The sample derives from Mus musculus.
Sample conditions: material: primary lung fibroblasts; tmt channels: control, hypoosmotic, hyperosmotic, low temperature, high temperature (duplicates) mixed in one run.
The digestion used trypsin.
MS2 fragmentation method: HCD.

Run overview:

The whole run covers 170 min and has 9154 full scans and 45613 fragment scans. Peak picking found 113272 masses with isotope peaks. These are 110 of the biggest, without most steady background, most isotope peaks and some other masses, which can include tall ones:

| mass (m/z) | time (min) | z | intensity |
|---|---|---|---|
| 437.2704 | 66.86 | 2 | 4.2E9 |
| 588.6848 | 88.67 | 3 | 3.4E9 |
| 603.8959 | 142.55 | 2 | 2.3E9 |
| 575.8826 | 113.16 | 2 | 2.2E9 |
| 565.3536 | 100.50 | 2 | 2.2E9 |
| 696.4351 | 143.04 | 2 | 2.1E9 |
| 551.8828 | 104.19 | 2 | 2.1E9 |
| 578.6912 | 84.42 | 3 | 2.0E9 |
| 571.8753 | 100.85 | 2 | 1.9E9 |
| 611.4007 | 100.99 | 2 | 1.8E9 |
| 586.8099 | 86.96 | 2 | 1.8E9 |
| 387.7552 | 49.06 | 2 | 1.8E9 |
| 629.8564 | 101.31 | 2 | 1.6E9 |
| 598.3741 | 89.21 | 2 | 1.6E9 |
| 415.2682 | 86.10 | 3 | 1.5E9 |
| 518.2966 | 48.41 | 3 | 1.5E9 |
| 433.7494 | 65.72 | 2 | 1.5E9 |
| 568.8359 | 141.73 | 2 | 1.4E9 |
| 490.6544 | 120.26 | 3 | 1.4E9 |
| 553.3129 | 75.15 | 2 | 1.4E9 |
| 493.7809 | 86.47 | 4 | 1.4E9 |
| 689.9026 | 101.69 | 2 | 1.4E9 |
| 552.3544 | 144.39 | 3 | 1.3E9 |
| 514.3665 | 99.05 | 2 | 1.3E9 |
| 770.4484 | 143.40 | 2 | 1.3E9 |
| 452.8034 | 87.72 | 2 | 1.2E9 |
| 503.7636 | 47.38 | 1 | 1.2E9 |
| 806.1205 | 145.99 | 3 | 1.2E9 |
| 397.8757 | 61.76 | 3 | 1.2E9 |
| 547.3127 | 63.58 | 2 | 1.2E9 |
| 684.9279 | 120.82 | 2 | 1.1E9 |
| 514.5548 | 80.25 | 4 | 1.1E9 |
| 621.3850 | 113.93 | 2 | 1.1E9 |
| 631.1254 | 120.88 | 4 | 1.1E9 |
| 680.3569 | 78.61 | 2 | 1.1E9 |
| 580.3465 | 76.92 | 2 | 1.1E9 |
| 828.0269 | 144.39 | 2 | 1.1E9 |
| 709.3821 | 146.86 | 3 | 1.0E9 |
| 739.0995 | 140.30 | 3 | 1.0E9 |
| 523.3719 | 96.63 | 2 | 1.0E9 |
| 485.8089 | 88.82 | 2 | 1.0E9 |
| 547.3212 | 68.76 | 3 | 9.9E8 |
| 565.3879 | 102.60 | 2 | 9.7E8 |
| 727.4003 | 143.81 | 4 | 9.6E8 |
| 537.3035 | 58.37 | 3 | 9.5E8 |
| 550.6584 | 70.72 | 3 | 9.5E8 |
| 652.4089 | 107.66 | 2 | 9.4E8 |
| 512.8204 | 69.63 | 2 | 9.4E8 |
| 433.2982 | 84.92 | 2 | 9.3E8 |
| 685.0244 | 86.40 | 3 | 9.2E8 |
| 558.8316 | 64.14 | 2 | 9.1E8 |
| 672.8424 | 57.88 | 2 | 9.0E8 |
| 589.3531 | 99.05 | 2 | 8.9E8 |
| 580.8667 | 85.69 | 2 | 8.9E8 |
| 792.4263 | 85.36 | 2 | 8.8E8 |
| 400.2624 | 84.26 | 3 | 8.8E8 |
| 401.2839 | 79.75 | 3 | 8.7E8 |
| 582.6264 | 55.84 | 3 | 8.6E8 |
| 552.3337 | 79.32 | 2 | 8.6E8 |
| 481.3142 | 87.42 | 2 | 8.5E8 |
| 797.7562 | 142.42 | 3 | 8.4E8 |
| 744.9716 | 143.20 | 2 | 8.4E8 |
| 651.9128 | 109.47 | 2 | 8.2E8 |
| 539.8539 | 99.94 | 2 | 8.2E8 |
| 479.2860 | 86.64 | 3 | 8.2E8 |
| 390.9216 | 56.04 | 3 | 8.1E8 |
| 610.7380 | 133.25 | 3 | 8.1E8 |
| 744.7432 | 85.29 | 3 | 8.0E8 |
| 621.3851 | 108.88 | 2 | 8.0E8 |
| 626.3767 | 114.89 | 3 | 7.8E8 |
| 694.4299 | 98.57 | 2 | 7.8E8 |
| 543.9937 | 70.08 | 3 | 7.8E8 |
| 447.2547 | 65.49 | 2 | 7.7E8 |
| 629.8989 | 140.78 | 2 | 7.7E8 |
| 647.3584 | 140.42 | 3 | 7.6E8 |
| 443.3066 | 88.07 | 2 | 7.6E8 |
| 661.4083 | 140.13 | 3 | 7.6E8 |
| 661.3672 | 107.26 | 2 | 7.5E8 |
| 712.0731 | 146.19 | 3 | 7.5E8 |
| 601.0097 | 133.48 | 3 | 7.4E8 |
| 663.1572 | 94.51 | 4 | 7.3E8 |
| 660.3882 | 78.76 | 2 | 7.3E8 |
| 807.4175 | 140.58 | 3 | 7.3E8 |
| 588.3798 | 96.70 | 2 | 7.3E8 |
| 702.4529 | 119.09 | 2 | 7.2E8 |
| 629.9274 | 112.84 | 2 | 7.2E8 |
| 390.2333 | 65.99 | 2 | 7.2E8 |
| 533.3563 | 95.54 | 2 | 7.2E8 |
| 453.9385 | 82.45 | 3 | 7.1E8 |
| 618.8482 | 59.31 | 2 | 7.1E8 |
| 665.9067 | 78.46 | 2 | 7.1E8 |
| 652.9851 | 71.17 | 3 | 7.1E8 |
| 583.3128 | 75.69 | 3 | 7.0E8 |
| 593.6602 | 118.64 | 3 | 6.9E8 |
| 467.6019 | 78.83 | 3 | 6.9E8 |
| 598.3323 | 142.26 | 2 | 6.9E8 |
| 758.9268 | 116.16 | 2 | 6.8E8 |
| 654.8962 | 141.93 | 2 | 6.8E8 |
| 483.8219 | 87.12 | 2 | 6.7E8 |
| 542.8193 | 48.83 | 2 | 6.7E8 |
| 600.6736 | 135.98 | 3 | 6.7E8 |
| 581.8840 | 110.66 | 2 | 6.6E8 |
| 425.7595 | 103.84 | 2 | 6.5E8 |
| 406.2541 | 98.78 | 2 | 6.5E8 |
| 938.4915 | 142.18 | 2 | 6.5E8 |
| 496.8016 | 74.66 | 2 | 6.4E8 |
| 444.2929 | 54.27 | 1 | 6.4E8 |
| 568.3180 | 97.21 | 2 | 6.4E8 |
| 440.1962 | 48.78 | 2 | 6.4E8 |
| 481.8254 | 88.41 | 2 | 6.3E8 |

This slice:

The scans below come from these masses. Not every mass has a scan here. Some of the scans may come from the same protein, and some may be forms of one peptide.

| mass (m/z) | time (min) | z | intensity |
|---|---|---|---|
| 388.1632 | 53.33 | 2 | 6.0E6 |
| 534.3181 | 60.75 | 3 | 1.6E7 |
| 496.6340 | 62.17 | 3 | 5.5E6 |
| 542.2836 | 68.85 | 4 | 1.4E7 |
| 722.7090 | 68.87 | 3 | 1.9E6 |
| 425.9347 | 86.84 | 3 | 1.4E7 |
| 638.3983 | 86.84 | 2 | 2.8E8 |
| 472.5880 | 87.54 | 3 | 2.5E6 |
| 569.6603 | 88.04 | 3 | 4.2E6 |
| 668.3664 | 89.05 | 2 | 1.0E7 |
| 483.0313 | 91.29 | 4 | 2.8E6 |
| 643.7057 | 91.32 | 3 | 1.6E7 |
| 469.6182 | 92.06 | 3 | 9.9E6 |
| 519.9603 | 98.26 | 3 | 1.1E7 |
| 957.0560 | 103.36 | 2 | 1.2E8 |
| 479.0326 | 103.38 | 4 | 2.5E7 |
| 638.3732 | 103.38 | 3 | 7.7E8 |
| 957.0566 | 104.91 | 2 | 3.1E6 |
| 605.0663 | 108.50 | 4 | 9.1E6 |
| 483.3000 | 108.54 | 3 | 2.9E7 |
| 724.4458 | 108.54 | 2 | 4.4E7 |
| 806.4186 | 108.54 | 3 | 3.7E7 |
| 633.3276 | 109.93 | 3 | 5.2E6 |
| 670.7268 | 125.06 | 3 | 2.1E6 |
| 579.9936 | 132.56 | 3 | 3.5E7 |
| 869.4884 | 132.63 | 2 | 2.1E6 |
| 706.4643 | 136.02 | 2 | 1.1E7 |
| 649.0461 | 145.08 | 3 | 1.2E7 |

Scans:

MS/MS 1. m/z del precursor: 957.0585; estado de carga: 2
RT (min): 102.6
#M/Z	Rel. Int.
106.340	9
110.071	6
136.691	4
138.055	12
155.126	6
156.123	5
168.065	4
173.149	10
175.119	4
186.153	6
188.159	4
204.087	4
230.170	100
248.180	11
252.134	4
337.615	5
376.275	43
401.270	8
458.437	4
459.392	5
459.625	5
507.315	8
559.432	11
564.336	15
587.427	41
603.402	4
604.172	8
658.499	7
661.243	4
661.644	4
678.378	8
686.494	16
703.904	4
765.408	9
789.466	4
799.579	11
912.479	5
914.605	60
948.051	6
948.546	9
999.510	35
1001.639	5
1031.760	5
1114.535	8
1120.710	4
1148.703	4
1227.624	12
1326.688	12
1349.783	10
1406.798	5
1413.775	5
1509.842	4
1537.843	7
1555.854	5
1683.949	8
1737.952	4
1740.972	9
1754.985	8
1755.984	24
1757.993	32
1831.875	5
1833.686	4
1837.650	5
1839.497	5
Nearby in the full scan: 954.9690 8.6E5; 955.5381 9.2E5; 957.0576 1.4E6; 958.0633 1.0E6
Ions assigned: 376.275 (y1 +K[+229.1629]) | 507.315 (y2 +M) | 564.336 (y3 +G) | 678.378 (y4 +N) | 765.408 (y5 +S) | 912.479 (y6 +F) | 999.510 (y7 +S) | 1114.535 (y8 +D) | 1227.624 (y9 +L) | 1326.688 (y10 +V) | 587.427 (b1 +[+229.1629]-K[+229.1629]) | 686.494 (b2 +V) | 799.579 (b3 +L) | 914.605 (b4 +D) | 1001.639 (b5 +S) | 1148.703 (b6 +F) | 1349.783 (b8 +SN) | 1406.798 (b9 +G) | 703.904 (b9++) | 1537.843 (b10 +M) | 559.432 (a1) | 658.499 (a2) | 1120.710 (a6) | 1509.842 (a10) | 948.051 (precursor-H2O++) | 948.546 (precursor-NH3++) | 230.170 (intact tag)
ID: [+229.1629]-K[+229.1629]VLDSFSNGMK[+229.1629]
Conf.: almost certain, 99%
Runners-up: nothing close

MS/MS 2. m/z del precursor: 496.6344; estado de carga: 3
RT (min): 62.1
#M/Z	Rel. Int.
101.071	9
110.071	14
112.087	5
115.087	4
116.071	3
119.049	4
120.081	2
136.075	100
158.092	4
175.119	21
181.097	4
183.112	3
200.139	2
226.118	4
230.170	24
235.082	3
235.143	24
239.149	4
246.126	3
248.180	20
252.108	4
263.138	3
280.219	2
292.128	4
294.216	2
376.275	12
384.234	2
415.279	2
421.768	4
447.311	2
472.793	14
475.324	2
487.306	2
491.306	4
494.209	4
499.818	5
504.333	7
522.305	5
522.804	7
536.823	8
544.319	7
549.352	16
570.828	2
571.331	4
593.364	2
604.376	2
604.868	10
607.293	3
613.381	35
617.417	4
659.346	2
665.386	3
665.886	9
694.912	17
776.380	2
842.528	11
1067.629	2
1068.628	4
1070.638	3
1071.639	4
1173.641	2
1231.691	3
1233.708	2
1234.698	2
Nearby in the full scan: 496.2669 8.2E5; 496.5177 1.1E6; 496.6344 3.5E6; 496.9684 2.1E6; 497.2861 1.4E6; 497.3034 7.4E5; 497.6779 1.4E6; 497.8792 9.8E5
Ions assigned: 175.119 (y1 +R) | 544.319 (y4 +QLQ) | 659.346 (y5 +D) | 294.216 (b1++ +[+229.1629]-K[+229.1629]) | 415.279 (b3++ +LE) | 472.793 (b4++ +D) | 536.823 (b5++ +Q) | 593.364 (b6++ +L) | 158.092 (y1-NH3) | 101.071 (imm Q) | 112.087 (imm R-NH3) | 230.170 (intact tag)
ID: [+229.1629]-K[+229.1629]LEDQLQR
Conf.: highly likely, 90%
Runners-up: nothing close

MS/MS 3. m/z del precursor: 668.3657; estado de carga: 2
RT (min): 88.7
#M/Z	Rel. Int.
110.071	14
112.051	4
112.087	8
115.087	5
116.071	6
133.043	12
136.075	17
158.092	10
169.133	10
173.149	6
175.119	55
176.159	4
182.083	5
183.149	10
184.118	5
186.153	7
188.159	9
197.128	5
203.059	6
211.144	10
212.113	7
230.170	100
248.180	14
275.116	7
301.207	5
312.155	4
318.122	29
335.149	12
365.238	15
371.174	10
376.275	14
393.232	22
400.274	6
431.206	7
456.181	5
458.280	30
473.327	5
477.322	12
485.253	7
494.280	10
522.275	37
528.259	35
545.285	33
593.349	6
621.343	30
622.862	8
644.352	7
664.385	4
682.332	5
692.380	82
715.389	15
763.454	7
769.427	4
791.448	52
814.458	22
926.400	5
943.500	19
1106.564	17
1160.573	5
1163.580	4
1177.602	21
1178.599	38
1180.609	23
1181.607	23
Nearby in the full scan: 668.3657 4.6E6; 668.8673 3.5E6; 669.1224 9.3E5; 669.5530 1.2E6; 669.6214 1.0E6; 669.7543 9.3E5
Ions assigned: 175.119 (y1 +R) | 335.149 (y2 +C[+57.0215]) | 545.285 (y4 +PL) | 644.352 (y5 +V) | 715.389 (y6 +A) | 814.458 (y7 +V) | 943.500 (y8 +E) | 393.232 (b1 +[+229.1629]-Y) | 522.275 (b2 +E) | 621.343 (b3 +V) | 692.380 (b4 +A) | 791.448 (b5 +V) | 158.092 (y1-NH3) | 318.122 (y2-NH3) | 431.206 (y3-NH3) | 528.259 (y4-NH3) | 365.238 (a1) | 494.280 (a2) | 593.349 (a3) | 664.385 (a4) | 763.454 (a5) | 169.133 (int. VP-CO) | 183.149 (int. PL-CO) | 197.128 (int. VP) | 211.144 (int. PL) | 371.174 (int. PLC[+57.0215]) | 112.087 (imm R-NH3) | 133.043 (imm C(cam)) | 136.075 (imm Y) | 230.170 (intact tag)
ID: [+229.1629]-YEVAVPLC[+57.0215]R
Conf.: almost certain, 99%
Runners-up: nothing close

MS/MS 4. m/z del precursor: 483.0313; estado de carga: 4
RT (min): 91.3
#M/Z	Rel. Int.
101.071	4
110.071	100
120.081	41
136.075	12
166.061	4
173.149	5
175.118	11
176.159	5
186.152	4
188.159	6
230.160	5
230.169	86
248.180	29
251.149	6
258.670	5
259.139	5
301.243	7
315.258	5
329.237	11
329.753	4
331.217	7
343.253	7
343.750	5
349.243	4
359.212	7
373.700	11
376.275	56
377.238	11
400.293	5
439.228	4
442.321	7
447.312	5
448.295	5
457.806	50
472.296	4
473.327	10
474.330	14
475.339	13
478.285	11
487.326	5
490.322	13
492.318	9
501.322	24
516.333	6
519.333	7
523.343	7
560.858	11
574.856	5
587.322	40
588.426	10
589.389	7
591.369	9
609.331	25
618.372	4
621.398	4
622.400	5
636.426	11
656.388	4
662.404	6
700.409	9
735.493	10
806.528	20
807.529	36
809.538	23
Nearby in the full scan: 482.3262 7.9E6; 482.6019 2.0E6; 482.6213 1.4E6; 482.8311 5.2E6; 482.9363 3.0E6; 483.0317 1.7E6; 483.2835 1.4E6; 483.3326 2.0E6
Ions assigned: 376.275 (y1 +K[+229.1629]) | 343.750 (b2++ +[+229.1629]-K[+229.1629]V) | 400.293 (b3++ +L) | 457.806 (b4++ +D) | 501.322 (b5++ +S) | 574.856 (b6++ +F) | 618.372 (b7++ +S) | 516.333 (y3-CH4SO) | 492.318 (b5-H2O++) | 120.081 (imm F) | 230.169 (intact tag)
ID: [+229.1629]-K[+229.1629]VLDSFSNGM[+15.9949]K[+229.1629]
Conf.: almost certain, 98%
Runners-up: nothing close

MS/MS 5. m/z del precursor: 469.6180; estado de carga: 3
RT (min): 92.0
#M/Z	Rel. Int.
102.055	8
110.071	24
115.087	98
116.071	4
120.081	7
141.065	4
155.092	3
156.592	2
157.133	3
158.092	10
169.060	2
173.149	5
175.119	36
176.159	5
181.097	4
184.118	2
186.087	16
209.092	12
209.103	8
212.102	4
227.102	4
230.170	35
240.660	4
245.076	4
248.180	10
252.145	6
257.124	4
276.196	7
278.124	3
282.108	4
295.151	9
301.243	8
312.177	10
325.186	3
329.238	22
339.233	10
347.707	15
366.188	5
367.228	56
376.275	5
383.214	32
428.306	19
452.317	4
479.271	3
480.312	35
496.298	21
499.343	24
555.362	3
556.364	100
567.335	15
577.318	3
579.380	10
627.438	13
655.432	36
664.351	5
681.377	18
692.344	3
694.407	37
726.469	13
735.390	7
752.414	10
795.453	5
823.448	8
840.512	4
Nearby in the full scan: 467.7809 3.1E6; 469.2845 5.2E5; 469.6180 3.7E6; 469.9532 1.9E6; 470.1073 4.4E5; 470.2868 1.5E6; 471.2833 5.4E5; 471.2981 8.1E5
Ions assigned: 175.119 (y1 +R) | 312.177 (y2 +H) | 156.592 (y2++) | 383.214 (y3 +A) | 496.298 (y4 +L) | 567.335 (y5 +A) | 681.377 (y6 +N) | 752.414 (y7 +A) | 329.238 (b1 +[+229.1629]-V) | 428.306 (b2 +V) | 499.343 (b3 +A) | 556.364 (b4 +G) | 655.432 (b5 +V) | 726.469 (b6 +A) | 840.512 (b7 +N) | 158.092 (y1-NH3) | 295.151 (y2-NH3) | 366.188 (y3-NH3) | 479.271 (y4-NH3) | 664.351 (y6-NH3) | 735.390 (y7-NH3) | 301.243 (a1) | 627.438 (a5) | 186.087 (int. AN) | 209.103 (int. AH) | 257.124 (int. ANA) | 110.071 (imm H) | 230.170 (intact tag)
ID: [+229.1629]-VVAGVANALAHR
Conf.: almost certain, 99%
Runners-up: nothing close

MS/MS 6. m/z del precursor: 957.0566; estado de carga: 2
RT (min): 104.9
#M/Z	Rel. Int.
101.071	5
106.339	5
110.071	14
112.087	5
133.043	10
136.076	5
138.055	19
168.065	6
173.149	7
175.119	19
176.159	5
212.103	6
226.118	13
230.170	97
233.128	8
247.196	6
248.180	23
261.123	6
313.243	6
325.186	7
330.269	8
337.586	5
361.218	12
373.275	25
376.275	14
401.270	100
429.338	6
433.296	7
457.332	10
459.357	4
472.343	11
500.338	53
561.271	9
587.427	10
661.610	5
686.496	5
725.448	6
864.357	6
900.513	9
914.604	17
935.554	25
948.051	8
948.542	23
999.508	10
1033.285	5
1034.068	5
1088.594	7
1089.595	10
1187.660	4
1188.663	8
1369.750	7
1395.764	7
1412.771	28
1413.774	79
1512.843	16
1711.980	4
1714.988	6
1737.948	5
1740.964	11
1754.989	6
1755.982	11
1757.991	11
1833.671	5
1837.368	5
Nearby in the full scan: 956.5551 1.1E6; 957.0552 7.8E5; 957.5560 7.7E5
Same precursor as scan 1, but 2 min later. The peaks in common include that scan's b1, b2, b4, y1 and y7.
Ions assigned: 376.275 (y1 +K[+229.1629]) | 999.508 (y7) | 587.427 (b1 +[+229.1629]-K[+229.1629]) | 686.496 (b2 +V) | 914.604 (b4 +LD) | 948.051 (precursor-H2O++) | 948.542 (precursor-NH3++) | 230.170 (intact tag)
ID: [+229.1629]-K[+229.1629]VLDSFSNGMK[+229.1629]
Conf.: highly likely, 90%
Runners-up: nothing close

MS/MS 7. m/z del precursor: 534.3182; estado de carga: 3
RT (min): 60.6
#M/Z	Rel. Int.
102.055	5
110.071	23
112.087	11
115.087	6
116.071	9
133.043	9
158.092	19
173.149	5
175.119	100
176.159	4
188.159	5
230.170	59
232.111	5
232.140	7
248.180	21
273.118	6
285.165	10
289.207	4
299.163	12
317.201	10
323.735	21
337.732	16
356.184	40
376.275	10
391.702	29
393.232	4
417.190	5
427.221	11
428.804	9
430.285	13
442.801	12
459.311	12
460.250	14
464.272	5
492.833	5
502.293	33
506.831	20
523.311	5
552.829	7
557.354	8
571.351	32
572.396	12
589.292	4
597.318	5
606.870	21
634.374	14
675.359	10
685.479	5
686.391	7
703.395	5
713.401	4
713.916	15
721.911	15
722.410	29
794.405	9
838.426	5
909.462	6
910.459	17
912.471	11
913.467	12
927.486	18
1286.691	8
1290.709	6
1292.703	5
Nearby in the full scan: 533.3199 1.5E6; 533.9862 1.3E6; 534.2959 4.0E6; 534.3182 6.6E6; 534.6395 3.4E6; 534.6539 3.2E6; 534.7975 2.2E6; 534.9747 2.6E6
Ions assigned: 175.119 (y1 +R) | 460.250 (y4 +AVD) | 589.292 (y5 +E) | 927.486 (y8 +PLQ) | 317.201 (b1 +[+229.1629]-S) | 337.732 (b2++ +K[+229.1629]) | 442.801 (b4++ +PL) | 506.831 (b5++ +Q) | 571.351 (b6++ +E) | 606.870 (b7++ +A) | 713.916 (b9++ +VD) | 158.092 (y1-NH3) | 273.118 (y2-NH3) | 910.459 (y8-NH3) | 289.207 (a1) | 102.055 (imm E) | 112.087 (imm R-NH3) | 230.170 (intact tag)
ID: [+229.1629]-SK[+229.1629]PLQEAVDR
Conf.: almost certain, 99%
Runners-up: nothing close

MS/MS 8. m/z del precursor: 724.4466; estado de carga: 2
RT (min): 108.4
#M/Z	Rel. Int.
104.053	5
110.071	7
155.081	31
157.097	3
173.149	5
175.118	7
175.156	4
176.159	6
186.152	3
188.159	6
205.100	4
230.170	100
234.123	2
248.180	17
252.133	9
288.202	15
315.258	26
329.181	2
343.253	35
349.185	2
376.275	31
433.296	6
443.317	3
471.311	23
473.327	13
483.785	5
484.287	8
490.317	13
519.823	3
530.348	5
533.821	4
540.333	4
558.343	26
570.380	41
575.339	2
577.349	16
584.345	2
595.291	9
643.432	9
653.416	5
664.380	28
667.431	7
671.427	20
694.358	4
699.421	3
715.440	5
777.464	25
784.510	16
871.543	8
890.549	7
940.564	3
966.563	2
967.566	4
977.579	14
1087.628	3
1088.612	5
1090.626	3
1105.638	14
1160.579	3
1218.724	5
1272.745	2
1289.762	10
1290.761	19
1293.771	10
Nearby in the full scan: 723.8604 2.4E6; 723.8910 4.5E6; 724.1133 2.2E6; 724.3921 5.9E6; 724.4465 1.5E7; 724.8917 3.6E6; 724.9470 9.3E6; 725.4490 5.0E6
Ions assigned: 376.275 (y1 +K[+229.1629]) | 433.296 (y2 +G) | 490.317 (y3 +G) | 577.349 (y4 +S) | 664.380 (y5 +S) | 777.464 (y6 +L) | 890.549 (y7 +I) | 977.579 (y8 +S) | 1105.638 (y9 +Q) | 343.253 (b1 +[+229.1629]-I) | 471.311 (b2 +Q) | 558.343 (b3 +S) | 671.427 (b4 +I) | 784.510 (b5 +L) | 871.543 (b6 +S) | 1087.628 (y9-H2O) | 1088.612 (y9-NH3) | 540.333 (b3-H2O) | 653.416 (b4-H2O) | 940.564 (b7-H2O) | 315.258 (a1) | 443.317 (a2) | 530.348 (a3) | 643.432 (a4) | 715.440 (precursor-H2O++) | 329.181 (int. QSI) | 230.170 (intact tag)
ID: [+229.1629]-IQSILSSGGK[+229.1629]
Conf.: almost certain, 99%
Runners-up: nothing close

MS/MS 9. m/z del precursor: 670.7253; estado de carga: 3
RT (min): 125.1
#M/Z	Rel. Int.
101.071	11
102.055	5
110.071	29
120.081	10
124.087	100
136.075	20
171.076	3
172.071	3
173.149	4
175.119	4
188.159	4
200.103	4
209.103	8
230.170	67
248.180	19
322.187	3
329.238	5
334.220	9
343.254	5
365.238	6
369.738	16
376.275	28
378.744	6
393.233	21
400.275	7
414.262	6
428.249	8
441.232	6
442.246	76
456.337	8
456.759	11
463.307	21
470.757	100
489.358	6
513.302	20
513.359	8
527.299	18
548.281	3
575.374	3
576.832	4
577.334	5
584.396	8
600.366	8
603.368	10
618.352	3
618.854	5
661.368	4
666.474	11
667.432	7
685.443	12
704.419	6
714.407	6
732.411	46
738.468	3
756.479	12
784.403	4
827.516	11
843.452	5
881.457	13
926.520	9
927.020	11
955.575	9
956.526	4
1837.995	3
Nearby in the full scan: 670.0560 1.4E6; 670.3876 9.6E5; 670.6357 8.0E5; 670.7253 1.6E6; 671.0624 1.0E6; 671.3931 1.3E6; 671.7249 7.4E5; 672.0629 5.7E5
Ions assigned: 376.275 (y1 +K[+229.1629]) | 463.307 (y2 +S) | 600.366 (y3 +H) | 714.407 (y4 +N) | 843.452 (y5 +E) | 956.526 (y6 +L) | 329.238 (b1 +[+229.1629]-V) | 400.275 (b2 +A) | 513.359 (b3 +L) | 584.396 (b4 +A) | 685.443 (b5 +T) | 756.479 (b6 +A) | 827.516 (b7 +A) | 955.575 (b8 +Q) | 618.854 (y9-H2O++) | 667.432 (b5-H2O) | 738.468 (b6-H2O) | 101.071 (imm Q) | 102.055 (imm E) | 110.071 (imm H) | 230.170 (intact tag)
ID: [+229.1629]-VALATAAQVLENHSK[+229.1629]
Conf.: almost certain, 99%
Runners-up: nothing close

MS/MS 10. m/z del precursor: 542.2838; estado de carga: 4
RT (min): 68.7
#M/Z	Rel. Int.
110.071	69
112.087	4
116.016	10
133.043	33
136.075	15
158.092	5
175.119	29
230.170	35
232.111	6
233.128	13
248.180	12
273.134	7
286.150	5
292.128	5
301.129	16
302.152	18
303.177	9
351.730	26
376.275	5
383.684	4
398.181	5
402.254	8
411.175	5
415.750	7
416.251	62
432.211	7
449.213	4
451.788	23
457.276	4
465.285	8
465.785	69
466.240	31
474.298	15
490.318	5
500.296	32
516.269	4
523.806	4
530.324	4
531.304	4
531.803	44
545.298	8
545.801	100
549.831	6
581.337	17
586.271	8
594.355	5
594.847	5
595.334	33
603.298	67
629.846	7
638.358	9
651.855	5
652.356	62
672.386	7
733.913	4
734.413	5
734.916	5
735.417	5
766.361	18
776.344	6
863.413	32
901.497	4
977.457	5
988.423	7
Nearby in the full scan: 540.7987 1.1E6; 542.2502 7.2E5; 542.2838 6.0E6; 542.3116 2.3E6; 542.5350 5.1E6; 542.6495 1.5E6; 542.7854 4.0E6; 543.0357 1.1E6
Ions assigned: 175.119 (y1 +R) | 303.177 (y2 +Q) | 466.240 (y3 +Y) | 603.298 (y4 +H) | 302.152 (y4++) | 766.361 (y5 +Y) | 383.684 (y5++) | 863.413 (y6 +P) | 432.211 (y6++) | 977.457 (y7 +N) | 351.730 (b2++ +[+229.1629]-K[+229.1629]D) | 416.251 (b3++ +E) | 465.785 (b4++ +V) | 545.801 (b5++ +C[+57.0215]) | 595.334 (b6++ +V) | 652.356 (b7++ +N) | 158.092 (y1-NH3) | 286.150 (y2-NH3) | 449.213 (y3-NH3) | 586.271 (y4-NH3) | 457.276 (b4-NH3++) | 273.134 (int. YH-CO) | 292.128 (int. YQ) | 301.129 (int. YH) | 398.181 (int. PYH) | 110.071 (imm H) | 112.087 (imm R-NH3) | 133.043 (imm C(cam)) | 136.075 (imm Y) | 230.170 (intact tag)
ID: [+229.1629]-K[+229.1629]DEVC[+57.0215]VNPYHYQR
Conf.: almost certain, 99%
Runners-up: nothing close

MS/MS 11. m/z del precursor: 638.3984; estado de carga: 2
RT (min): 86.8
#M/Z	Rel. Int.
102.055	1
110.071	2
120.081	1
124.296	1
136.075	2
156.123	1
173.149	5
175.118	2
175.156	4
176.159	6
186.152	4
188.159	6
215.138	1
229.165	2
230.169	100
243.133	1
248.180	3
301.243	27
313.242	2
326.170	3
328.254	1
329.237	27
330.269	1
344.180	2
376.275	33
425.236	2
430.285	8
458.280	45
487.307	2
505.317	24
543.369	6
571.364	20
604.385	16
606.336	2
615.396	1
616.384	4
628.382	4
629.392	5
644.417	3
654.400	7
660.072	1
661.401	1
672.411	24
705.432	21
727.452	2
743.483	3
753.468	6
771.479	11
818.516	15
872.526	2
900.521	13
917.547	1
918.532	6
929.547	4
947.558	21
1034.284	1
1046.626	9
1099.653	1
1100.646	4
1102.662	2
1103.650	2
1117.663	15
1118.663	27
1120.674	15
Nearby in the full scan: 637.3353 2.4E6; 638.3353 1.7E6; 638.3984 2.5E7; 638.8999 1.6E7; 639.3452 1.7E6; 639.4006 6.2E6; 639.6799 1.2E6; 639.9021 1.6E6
Ions assigned: 376.275 (y1 +K[+229.1629]) | 505.317 (y2 +E) | 604.385 (y3 +V) | 705.432 (y4 +T) | 818.516 (y5 +L) | 947.558 (y6 +E) | 329.237 (b1 +[+229.1629]-V) | 458.280 (b2 +E) | 571.364 (b3 +L) | 672.411 (b4 +T) | 771.479 (b5 +V) | 900.521 (b6 +E) | 487.307 (y2-H2O) | 929.547 (y6-H2O) | 654.400 (b4-H2O) | 753.468 (b5-H2O) | 301.243 (a1) | 430.285 (a2) | 543.369 (a3) | 644.417 (a4) | 743.483 (a5) | 872.526 (a6) | 629.392 (precursor-H2O++) | 215.138 (int. LT) | 243.133 (int. EL) | 326.170 (int. ELT-H2O) | 344.180 (int. ELT) | 102.055 (imm E) | 230.169 (intact tag)
ID: [+229.1629]-VELTVEK[+229.1629]
Conf.: more likely than not, 80%
Runners-up: [+229.1629]-VEITVEK[+229.1629] (less likely, 20%)

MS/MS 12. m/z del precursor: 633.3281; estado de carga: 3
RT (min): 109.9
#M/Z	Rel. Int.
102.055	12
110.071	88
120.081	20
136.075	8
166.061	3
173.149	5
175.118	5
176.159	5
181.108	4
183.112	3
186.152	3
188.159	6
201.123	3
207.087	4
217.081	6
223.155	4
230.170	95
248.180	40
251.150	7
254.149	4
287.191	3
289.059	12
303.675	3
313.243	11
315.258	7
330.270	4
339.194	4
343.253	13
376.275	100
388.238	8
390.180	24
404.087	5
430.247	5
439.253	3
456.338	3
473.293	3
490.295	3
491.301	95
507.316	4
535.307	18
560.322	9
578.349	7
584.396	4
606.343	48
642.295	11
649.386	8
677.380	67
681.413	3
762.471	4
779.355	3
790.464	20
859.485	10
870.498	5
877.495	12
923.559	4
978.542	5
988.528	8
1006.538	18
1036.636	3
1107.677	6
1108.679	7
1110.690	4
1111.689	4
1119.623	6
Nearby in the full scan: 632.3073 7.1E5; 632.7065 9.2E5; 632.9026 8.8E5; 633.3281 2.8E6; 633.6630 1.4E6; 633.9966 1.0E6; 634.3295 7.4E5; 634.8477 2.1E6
Ions assigned: 376.275 (y1 +K[+229.1629]) | 491.301 (y2 +D) | 642.295 (y3 +C[+47.9847]) | 779.355 (y4 +H) | 390.180 (y4++) | 287.191 (b1 +[+229.1629]-G) | 388.238 (b2 +T) | 535.307 (b3 +F) | 606.343 (b4 +A) | 677.380 (b5 +A) | 790.464 (b6 +L) | 877.495 (b7 +S) | 1006.538 (b8 +E) | 1119.623 (b9 +L) | 473.293 (y2-H2O) | 859.485 (b7-H2O) | 988.528 (b8-H2O) | 507.316 (a3) | 578.349 (a4) | 649.386 (a5) | 762.471 (a6) | 978.542 (a8) | 183.112 (int. LS-H2O) | 201.123 (int. LS) | 217.081 (int. SE) | 223.155 (int. LH-CO) | 251.150 (int. LH) | 289.059 (int. HC[+47.9847]) | 404.087 (int. HC[+47.9847]D) | 102.055 (imm E) | 110.071 (imm H) | 120.081 (imm F) | 230.170 (intact tag)
ID: [+229.1629]-GTFAALSELHC[+47.9847]DK[+229.1629]
Conf.: highly likely, 90%
Runners-up: nothing close

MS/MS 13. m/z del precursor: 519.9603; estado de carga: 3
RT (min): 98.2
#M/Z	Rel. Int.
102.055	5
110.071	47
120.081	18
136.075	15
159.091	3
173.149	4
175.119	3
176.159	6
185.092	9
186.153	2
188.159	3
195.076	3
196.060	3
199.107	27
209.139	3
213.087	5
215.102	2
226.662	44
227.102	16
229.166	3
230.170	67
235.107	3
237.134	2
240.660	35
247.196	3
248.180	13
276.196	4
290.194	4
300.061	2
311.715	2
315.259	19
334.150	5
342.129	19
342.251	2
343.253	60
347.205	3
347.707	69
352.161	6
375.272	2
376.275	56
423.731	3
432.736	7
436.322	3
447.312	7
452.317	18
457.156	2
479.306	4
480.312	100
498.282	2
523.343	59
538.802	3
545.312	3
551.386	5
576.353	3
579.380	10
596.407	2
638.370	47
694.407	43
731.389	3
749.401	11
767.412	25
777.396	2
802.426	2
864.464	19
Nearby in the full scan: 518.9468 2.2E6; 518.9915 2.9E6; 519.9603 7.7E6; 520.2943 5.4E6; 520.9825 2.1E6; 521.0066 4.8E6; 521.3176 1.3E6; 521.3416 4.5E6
Ions assigned: 376.275 (y1 +K[+229.1629]) | 523.343 (y2 +F) | 638.370 (y3 +N[+0.9840]) | 767.412 (y4 +E) | 864.464 (y5 +P) | 432.736 (y5++) | 343.253 (b1 +[+229.1629]-L) | 480.312 (b2 +H) | 240.660 (b2++) | 579.380 (b3 +V) | 290.194 (b3++) | 694.407 (b4 +D) | 347.707 (b4++) | 749.401 (y4-H2O) | 423.731 (y5-H2O++) | 315.259 (a1) | 452.317 (a2) | 551.386 (a3) | 185.092 (int. DP-CO) | 199.107 (int. PE-CO) | 209.139 (int. HV-CO) | 213.087 (int. DP) | 215.102 (int. VD) | 227.102 (int. PE) | 237.134 (int. HV) | 342.129 (int. DPE) | 352.161 (int. HVD) | 457.156 (int. DPEN[+0.9840]) | 102.055 (imm E) | 110.071 (imm H) | 120.081 (imm F) | 230.170 (intact tag)
ID: [+229.1629]-LHVDPEN[+0.9840]FK[+229.1629]
Conf.: almost certain, 99%
Runners-up: nothing close

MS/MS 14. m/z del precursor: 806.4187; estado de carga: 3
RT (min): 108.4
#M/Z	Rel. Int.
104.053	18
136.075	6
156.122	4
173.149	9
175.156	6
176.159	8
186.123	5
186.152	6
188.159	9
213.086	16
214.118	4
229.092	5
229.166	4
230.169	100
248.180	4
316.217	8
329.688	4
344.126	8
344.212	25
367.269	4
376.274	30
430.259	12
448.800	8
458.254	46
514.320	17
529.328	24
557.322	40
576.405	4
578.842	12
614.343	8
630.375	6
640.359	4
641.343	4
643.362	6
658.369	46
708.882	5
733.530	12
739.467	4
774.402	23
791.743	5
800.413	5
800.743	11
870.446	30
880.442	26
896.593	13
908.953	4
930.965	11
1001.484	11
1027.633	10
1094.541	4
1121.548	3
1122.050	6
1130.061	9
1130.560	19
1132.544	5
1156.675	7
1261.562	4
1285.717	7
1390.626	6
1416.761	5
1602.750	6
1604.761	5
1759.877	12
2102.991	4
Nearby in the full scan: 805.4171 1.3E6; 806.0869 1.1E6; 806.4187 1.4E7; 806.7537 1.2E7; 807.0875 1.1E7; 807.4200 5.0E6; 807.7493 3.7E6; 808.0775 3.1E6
Ions assigned: 376.274 (y1 +K[+229.1629]) | 733.530 (y2 +K[+229.1629]) | 367.269 (y2++) | 896.593 (y3 +Y) | 448.800 (y3++) | 1027.633 (y4 +M) | 514.320 (y4++) | 1156.675 (y5 +E) | 578.842 (y5++) | 1285.717 (y6 +E) | 643.362 (y6++) | 1416.761 (y7 +M) | 708.882 (y7++) | 774.402 (y8++ +M) | 1759.877 (y10 +PD) | 880.442 (y10++) | 930.965 (y11++ +T) | 344.212 (b1 +[+229.1629]-N) | 458.254 (b2 +N) | 557.322 (b3 +V) | 658.369 (b4 +T) | 870.446 (b6 +PD) | 1001.484 (b7 +M) | 1261.562 (b9 +ME) | 640.359 (b4-H2O) | 641.343 (b4-NH3) | 316.217 (a1) | 430.259 (a2) | 529.328 (a3) | 630.375 (a4) | 800.413 (precursor-H2O+++) | 800.743 (precursor-NH3+++) | 186.123 (int. NV-CO) | 213.086 (int. PD) | 214.118 (int. NV) | 344.126 (int. PDM) | 104.053 (imm M) | 136.075 (imm Y) | 230.169 (intact tag)
ID: [+229.1629]-NNVTPDMMEEMYK[+229.1629]K[+229.1629]
Conf.: almost certain, 99%
Runners-up: nothing close

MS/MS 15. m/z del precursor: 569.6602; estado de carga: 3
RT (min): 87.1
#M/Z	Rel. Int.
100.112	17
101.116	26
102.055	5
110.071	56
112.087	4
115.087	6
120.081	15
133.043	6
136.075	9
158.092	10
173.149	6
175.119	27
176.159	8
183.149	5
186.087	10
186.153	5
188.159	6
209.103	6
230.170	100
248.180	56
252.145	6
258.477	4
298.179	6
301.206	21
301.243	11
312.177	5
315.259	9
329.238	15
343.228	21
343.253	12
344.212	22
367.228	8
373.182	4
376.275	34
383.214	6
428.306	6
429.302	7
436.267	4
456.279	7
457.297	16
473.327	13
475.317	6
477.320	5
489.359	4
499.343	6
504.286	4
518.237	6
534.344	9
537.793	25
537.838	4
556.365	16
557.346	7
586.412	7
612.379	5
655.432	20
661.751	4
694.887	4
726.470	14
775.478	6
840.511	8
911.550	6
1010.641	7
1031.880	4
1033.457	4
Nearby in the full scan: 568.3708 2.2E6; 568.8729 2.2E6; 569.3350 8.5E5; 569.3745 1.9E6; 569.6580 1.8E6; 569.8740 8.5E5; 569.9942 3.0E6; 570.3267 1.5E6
Compared with scan 5, the neutral mass is about 300.13 Da heavier. Shared peaks include scan 5's b1, b2, b3, b4, b5, b6 and b7.
Ions assigned: 329.238 (b1 +[+229.1629]-V) | 428.306 (b2 +V) | 499.343 (b3 +A) | 556.365 (b4 +G) | 655.432 (b5 +V) | 726.470 (b6 +A) | 840.511 (b7 +N) | 911.550 (b8 +A) | 301.243 (a1) | 110.071 (imm H) | 112.087 (imm R-NH3) | 136.075 (imm Y) | 230.170 (intact tag)
ID: [+229.1629]-VVAGVANALAHRYH
Conf.: almost certain, 99%
Runners-up: nothing close

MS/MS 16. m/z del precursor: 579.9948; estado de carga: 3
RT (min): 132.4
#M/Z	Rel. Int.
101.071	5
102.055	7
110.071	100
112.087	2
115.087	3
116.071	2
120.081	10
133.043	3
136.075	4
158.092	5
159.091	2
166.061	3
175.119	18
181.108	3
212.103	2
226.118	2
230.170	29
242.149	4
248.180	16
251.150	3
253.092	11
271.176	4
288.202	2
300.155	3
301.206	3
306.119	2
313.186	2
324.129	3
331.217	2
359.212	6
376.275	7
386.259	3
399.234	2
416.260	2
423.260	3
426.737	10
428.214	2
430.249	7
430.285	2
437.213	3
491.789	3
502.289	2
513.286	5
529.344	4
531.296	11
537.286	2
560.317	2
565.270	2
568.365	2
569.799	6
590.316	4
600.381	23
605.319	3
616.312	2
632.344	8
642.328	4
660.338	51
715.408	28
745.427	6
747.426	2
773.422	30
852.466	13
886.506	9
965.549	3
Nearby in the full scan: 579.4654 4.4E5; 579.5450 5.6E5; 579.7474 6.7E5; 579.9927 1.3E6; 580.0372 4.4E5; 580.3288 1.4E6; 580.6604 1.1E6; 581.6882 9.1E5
Ions assigned: 175.119 (y1 +R) | 288.202 (y2 +I) | 416.260 (y3 +Q) | 529.344 (y4 +L) | 600.381 (y5 +A) | 715.408 (y6 +D) | 852.466 (y7 +H) | 426.737 (y7++) | 965.549 (y8 +L) | 359.212 (b1 +[+229.1629]-E) | 430.249 (b2 +A) | 531.296 (b3 +T) | 660.338 (b4 +E) | 773.422 (b5 +L) | 886.506 (b6 +L) | 569.799 (b8++ +HD) | 605.319 (b9++ +A) | 158.092 (y1-NH3) | 271.176 (y2-NH3) | 399.234 (y3-NH3) | 513.286 (b3-H2O) | 642.328 (b4-H2O) | 331.217 (a1) | 632.344 (a4) | 745.427 (a5) | 242.149 (int. LQ) | 251.150 (int. LH) | 253.092 (int. HD) | 300.155 (int. DAL) | 313.186 (int. ALQ) | 324.129 (int. HDA) | 428.214 (int. DALQ) | 437.213 (int. LHDA) | 101.071 (imm Q) | 102.055 (imm E) | 110.071 (imm H) | 112.087 (imm R-NH3) | 230.170 (intact tag)
ID: [+229.1629]-EATELLHDALQIR
Conf.: almost certain, 99%
Runners-up: nothing close

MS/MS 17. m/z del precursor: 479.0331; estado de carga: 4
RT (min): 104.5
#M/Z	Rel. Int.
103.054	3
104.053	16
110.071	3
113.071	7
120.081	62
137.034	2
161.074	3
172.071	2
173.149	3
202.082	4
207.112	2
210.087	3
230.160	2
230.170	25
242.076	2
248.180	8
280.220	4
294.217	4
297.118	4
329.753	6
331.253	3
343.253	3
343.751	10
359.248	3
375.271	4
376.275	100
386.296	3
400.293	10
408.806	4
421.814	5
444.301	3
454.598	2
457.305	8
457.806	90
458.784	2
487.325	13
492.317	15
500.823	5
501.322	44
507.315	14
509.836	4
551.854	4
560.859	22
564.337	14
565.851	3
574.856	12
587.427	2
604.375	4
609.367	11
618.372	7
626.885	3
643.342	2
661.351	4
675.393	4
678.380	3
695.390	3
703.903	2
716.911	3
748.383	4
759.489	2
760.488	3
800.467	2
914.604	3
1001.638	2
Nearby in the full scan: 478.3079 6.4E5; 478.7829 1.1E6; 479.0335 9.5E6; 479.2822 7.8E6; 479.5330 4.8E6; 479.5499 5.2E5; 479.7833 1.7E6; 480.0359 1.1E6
Same neutral mass as scan 1, in a different charge state, but 2 min later. Shared peaks include scan 1's b1, b4, b5, b9++, y1, y2, y3 and y4.
Ions assigned: 376.275 (y1 +K[+229.1629]) | 507.315 (y2 +M) | 564.337 (y3 +G) | 678.380 (y4 +N) | 587.427 (b1 +[+229.1629]-K[+229.1629]) | 294.217 (b1++) | 343.751 (b2++ +V) | 400.293 (b3++ +L) | 914.604 (b4 +D) | 457.806 (b4++) | 1001.638 (b5 +S) | 501.322 (b5++) | 574.856 (b6++ +F) | 618.372 (b7++ +S) | 675.393 (b8++ +N) | 703.903 (b9++ +G) | 359.248 (y1-NH3) | 661.351 (y4-NH3) | 748.383 (y5-NH3) | 492.317 (b5-H2O++) | 565.851 (b6-H2O++) | 609.367 (b7-H2O++) | 695.390 (b9-NH3++) | 172.071 (int. NG) | 202.082 (int. SN) | 104.053 (imm M) | 120.081 (imm F) | 230.170 (intact tag)
ID: [+229.1629]-K[+229.1629]VLDSFSNGMK[+229.1629]
Conf.: almost certain, 99%
Runners-up: nothing close

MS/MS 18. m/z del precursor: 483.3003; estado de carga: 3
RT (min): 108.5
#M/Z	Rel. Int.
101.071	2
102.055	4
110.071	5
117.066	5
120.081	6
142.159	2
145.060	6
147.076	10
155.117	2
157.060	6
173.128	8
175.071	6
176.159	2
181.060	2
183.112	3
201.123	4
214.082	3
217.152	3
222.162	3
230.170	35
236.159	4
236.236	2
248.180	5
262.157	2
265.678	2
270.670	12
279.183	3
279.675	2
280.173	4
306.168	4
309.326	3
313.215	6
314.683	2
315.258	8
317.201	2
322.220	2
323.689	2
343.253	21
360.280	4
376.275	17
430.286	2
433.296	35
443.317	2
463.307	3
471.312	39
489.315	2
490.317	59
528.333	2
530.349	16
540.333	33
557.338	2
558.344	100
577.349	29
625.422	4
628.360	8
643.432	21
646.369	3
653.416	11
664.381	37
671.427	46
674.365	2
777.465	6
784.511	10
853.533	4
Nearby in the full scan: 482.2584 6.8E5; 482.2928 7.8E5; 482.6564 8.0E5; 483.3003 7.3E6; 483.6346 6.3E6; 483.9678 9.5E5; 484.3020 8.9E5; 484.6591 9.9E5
Same neutral mass as scan 8, in a different charge state and at about the same time. Recurring here: that scan's b4, b5, y1, y2, y3, y4, y5 and y6.
Ions assigned: 376.275 (y1 +K[+229.1629]) | 433.296 (y2 +G) | 217.152 (y2++) | 490.317 (y3 +G) | 577.349 (y4 +S) | 664.381 (y5 +S) | 777.465 (y6 +L) | 343.253 (b1 +[+229.1629]-I) | 471.312 (b2 +Q) | 558.344 (b3 +S) | 671.427 (b4 +I) | 784.511 (b5 +L) | 280.173 (y4-H2O++) | 646.369 (y5-H2O) | 323.689 (y5-H2O++) | 540.333 (b3-H2O) | 653.416 (b4-H2O) | 853.533 (b6-H2O) | 315.258 (a1) | 443.317 (a2) | 530.349 (a3) | 643.432 (a4) | 117.066 (int. SG-CO) | 145.060 (int. SG) | 147.076 (int. SS-CO) | 157.060 (int. SS-H2O) | 173.128 (int. SI-CO) | 175.071 (int. SS) | 183.112 (int. SI-H2O) | 201.123 (int. SI) | 101.071 (imm Q) | 230.170 (intact tag)
ID: [+229.1629]-IQSILSSGGK[+229.1629]
Conf.: almost certain, 99%
Runners-up: nothing close

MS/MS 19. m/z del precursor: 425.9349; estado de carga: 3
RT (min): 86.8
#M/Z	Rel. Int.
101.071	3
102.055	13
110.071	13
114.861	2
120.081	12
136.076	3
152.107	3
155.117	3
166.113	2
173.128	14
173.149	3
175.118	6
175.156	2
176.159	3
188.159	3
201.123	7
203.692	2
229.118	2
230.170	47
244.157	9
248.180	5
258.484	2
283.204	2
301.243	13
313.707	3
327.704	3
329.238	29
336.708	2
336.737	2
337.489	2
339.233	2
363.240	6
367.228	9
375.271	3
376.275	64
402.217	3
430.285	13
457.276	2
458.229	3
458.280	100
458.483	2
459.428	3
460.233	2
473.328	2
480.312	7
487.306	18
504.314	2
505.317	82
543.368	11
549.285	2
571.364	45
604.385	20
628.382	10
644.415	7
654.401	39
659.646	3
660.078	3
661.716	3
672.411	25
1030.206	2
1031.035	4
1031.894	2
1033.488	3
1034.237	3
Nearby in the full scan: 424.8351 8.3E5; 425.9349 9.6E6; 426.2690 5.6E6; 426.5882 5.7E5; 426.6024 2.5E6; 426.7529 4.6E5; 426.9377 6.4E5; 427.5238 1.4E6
Ions assigned: 376.275 (y1 +K[+229.1629]) | 505.317 (y2 +E) | 604.385 (y3 +V) | 329.238 (b1 +[+229.1629]-V) | 458.280 (b2 +E) | 571.364 (b3 +L) | 672.411 (b4 +T) | 487.306 (y2-H2O) | 244.157 (y2-H2O++) | 654.401 (b4-H2O) | 301.243 (a1) | 430.285 (a2) | 543.368 (a3) | 644.415 (a4) | 173.128 (int. TV-CO) | 201.123 (int. TV) | 229.118 (int. VE) | 102.055 (imm E) | 230.170 (intact tag)
ID: [+229.1629]-VELTVEK[+229.1629]
Conf.: more likely than not, 80%
Runners-up: [+229.1629]-VEITVEK[+229.1629] (less likely, 20%)

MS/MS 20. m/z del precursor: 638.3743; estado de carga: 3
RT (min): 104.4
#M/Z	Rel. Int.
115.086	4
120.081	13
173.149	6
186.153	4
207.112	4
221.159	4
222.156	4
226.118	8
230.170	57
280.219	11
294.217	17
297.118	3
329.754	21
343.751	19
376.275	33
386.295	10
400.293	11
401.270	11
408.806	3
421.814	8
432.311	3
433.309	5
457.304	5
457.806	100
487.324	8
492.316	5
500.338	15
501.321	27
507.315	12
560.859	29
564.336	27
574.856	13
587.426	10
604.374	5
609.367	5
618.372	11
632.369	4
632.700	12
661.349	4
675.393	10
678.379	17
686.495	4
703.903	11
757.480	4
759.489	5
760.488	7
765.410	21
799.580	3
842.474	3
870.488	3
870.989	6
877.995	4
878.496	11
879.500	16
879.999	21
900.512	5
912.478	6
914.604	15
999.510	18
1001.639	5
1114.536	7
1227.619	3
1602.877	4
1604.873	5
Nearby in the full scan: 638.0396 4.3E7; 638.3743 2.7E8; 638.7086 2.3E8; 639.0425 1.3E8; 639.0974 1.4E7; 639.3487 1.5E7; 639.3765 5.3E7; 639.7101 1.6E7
The same neutral mass as scan 1, at another charge, but 2 min later. The peaks in common include scan 1's y2, y3, y4, y5, y6, y7, y8 and y9.
Ions assigned: 376.275 (y1 +K[+229.1629]) | 507.315 (y2 +M) | 564.336 (y3 +G) | 678.379 (y4 +N) | 765.410 (y5 +S) | 912.478 (y6 +F) | 999.510 (y7 +S) | 1114.536 (y8 +D) | 1227.619 (y9 +L) | 587.426 (b1 +[+229.1629]-K[+229.1629]) | 294.217 (b1++) | 686.495 (b2 +V) | 343.751 (b2++) | 799.580 (b3 +L) | 400.293 (b3++) | 914.604 (b4 +D) | 457.806 (b4++) | 1001.639 (b5 +S) | 501.321 (b5++) | 574.856 (b6++ +F) | 618.372 (b7++ +S) | 675.393 (b8++ +N) | 703.903 (b9++ +G) | 661.349 (y4-NH3) | 492.316 (b5-H2O++) | 609.367 (b7-H2O++) | 632.369 (precursor-H2O+++) | 632.700 (precursor-NH3+++) | 120.081 (imm F) | 230.170 (intact tag)
ID: [+229.1629]-K[+229.1629]VLDSFSNGMK[+229.1629]
Conf.: almost certain, 99%
Runners-up: nothing close

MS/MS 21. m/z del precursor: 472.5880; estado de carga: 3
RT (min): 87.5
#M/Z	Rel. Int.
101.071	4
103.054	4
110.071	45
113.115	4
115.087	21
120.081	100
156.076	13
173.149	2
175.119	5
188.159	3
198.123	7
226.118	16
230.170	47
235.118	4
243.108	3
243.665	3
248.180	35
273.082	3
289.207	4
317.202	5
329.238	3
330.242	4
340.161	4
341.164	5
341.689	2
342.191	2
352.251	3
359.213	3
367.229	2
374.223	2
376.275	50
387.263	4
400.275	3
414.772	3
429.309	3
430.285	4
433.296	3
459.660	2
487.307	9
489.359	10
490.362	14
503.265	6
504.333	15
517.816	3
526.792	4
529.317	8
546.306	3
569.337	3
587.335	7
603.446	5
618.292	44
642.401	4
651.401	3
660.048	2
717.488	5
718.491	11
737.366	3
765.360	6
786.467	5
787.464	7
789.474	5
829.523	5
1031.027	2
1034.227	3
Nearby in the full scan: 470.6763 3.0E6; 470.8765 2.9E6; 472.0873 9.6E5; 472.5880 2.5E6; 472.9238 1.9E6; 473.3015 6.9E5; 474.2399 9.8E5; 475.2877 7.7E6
Ions assigned: 376.275 (y1 +K[+229.1629]) | 504.333 (y2 +Q) | 651.401 (y3 +F) | 317.202 (b1 +[+229.1629]-S) | 374.223 (b2 +G) | 503.265 (b3 +E) | 618.292 (b4 +D) | 765.360 (b5 +F) | 487.307 (y2-NH3) | 289.207 (a1) | 737.366 (a5) | 101.071 (imm Q) | 120.081 (imm F) | 230.170 (intact tag)
ID: [+229.1629]-SGEDFFQK[+229.1629]
Conf.: almost certain, 99%
Runners-up: nothing close

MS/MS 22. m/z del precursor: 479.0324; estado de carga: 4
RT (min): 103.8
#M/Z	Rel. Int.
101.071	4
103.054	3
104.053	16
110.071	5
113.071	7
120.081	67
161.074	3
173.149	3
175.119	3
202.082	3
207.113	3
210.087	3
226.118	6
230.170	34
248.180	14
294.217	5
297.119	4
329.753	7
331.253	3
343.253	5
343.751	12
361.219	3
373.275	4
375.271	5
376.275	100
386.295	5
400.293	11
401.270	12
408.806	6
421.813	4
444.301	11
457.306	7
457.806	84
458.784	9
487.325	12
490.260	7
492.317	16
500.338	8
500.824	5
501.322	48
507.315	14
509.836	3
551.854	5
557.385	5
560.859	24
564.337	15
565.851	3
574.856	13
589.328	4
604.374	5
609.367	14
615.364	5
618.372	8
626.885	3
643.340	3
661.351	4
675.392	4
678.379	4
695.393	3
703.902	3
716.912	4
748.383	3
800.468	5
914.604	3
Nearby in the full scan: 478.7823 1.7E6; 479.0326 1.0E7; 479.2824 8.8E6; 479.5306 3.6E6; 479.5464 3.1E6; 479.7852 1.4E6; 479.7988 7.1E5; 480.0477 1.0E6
The same neutral mass as scan 20, in a different charge state. The peaks in common include that scan's b6++, b7++, b8++, b9++, y1, y2, y3 and y4.
Ions assigned: 376.275 (y1 +K[+229.1629]) | 507.315 (y2 +M) | 564.337 (y3 +G) | 678.379 (y4 +N) | 294.217 (b1++ +[+229.1629]-K[+229.1629]) | 343.751 (b2++ +V) | 400.293 (b3++ +L) | 914.604 (b4 +D) | 457.806 (b4++) | 501.322 (b5++ +S) | 574.856 (b6++ +F) | 618.372 (b7++ +S) | 675.392 (b8++ +N) | 703.902 (b9++ +G) | 661.351 (y4-NH3) | 748.383 (y5-NH3) | 492.317 (b5-H2O++) | 565.851 (b6-H2O++) | 609.367 (b7-H2O++) | 695.393 (b9-NH3++) | 202.082 (int. SN) | 104.053 (imm M) | 120.081 (imm F) | 230.170 (intact tag)
ID: [+229.1629]-K[+229.1629]VLDSFSNGMK[+229.1629]
Conf.: almost certain, 99%
Runners-up: nothing close

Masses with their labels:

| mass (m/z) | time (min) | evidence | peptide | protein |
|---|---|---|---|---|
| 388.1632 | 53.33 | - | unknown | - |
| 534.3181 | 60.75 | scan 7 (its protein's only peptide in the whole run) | [+229.1629]-SK[+229.1629]PLQEAVDR | Nob1 (rests on one peptide) |
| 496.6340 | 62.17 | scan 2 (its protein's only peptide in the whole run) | [+229.1629]-K[+229.1629]LEDQLQR | Mospd2 (rests on one peptide) |
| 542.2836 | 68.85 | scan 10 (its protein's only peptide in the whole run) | [+229.1629]-K[+229.1629]DEVC[+57.0215]VNPYHYQR | Smad2 (or a close relative) (rests on one peptide) |
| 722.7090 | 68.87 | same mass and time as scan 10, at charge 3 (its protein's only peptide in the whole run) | [+229.1629]-K[+229.1629]DEVC[+57.0215]VNPYHYQR | Smad2 (or a close relative) (rests on one peptide) |
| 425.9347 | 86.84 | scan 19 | [+229.1629]-VELTVEK[+229.1629] (I or L uncertain) | Gm2a (or a close relative) |
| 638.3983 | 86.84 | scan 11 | [+229.1629]-VELTVEK[+229.1629] (I or L uncertain) | Gm2a (or a close relative) |
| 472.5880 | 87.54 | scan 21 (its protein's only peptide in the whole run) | [+229.1629]-SGEDFFQK[+229.1629] | Bicc1 (rests on one peptide) |
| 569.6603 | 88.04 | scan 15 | [+229.1629]-VVAGVANALAHRYH | HBB of Bos taurus (or a close relative), a contaminant |
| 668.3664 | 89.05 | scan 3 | [+229.1629]-YEVAVPLC[+57.0215]R | Klc3 |
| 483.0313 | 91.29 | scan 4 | [+229.1629]-K[+229.1629]VLDSFSNGM[+15.9949]K[+229.1629] | HBB of Bos taurus (or a close relative), a contaminant |
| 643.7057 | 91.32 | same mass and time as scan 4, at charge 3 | [+229.1629]-K[+229.1629]VLDSFSNGM[+15.9949]K[+229.1629] | HBB of Bos taurus (or a close relative), a contaminant |
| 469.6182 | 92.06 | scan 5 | [+229.1629]-VVAGVANALAHR | HBB of Bos taurus (or a close relative), a contaminant |
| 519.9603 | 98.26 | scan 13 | [+229.1629]-LHVDPEN[+0.9840]FK[+229.1629] | HBB of Bos taurus (or a close relative), a contaminant |
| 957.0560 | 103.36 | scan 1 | [+229.1629]-K[+229.1629]VLDSFSNGMK[+229.1629] | HBB of Bos taurus (or a close relative), a contaminant |
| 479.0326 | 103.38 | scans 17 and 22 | [+229.1629]-K[+229.1629]VLDSFSNGMK[+229.1629] | HBB of Bos taurus (or a close relative), a contaminant |
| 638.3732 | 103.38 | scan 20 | [+229.1629]-K[+229.1629]VLDSFSNGMK[+229.1629] | HBB of Bos taurus (or a close relative), a contaminant |
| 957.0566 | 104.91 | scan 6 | [+229.1629]-K[+229.1629]VLDSFSNGMK[+229.1629] | HBB of Bos taurus (or a close relative), a contaminant |
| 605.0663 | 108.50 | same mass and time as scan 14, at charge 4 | [+229.1629]-NNVTPDMMEEMYK[+229.1629]K[+229.1629] | Rpl5 |
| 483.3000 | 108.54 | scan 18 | [+229.1629]-IQSILSSGGK[+229.1629] | Gm2a |
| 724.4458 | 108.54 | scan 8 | [+229.1629]-IQSILSSGGK[+229.1629] | Gm2a |
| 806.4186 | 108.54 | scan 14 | [+229.1629]-NNVTPDMMEEMYK[+229.1629]K[+229.1629] | Rpl5 |
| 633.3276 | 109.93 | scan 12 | [+229.1629]-GTFAALSELHC[+47.9847]DK[+229.1629] | HBB of Bos taurus (or a close relative), a contaminant |
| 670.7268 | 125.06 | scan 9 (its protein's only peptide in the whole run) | [+229.1629]-VALATAAQVLENHSK[+229.1629] | Tbc1d22b (rests on one peptide) |
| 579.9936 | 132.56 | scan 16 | [+229.1629]-EATELLHDALQIR | Klc3 |
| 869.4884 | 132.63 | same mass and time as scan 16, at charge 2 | [+229.1629]-EATELLHDALQIR | Klc3 |
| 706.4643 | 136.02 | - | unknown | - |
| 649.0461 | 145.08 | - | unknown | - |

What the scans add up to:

- Scans 1, 4, 5, 6, 12, 13, 15, 17, 20 and 22: 5 peptides of Hemoglobin subunit beta (HBB, P02070, Bos taurus), a common contaminant. These scans cover residues 65-75, 82-103 and 132-145 of its 145 residues. 1 of the peptides could also come from a close relative.
- Scans 3 and 16: 2 peptides of Kinesin light chain 3 (Klc3, Q91W40). These scans cover residues 223-231 and 267-279 of its 508 residues.
- Scans 8, 11, 18 and 19: 2 peptides of Ganglioside GM2 activator (Gm2a, Q60648). These scans cover residues 82-88 and 170-179 of its 193 residues. 1 of the peptides could also come from a close relative.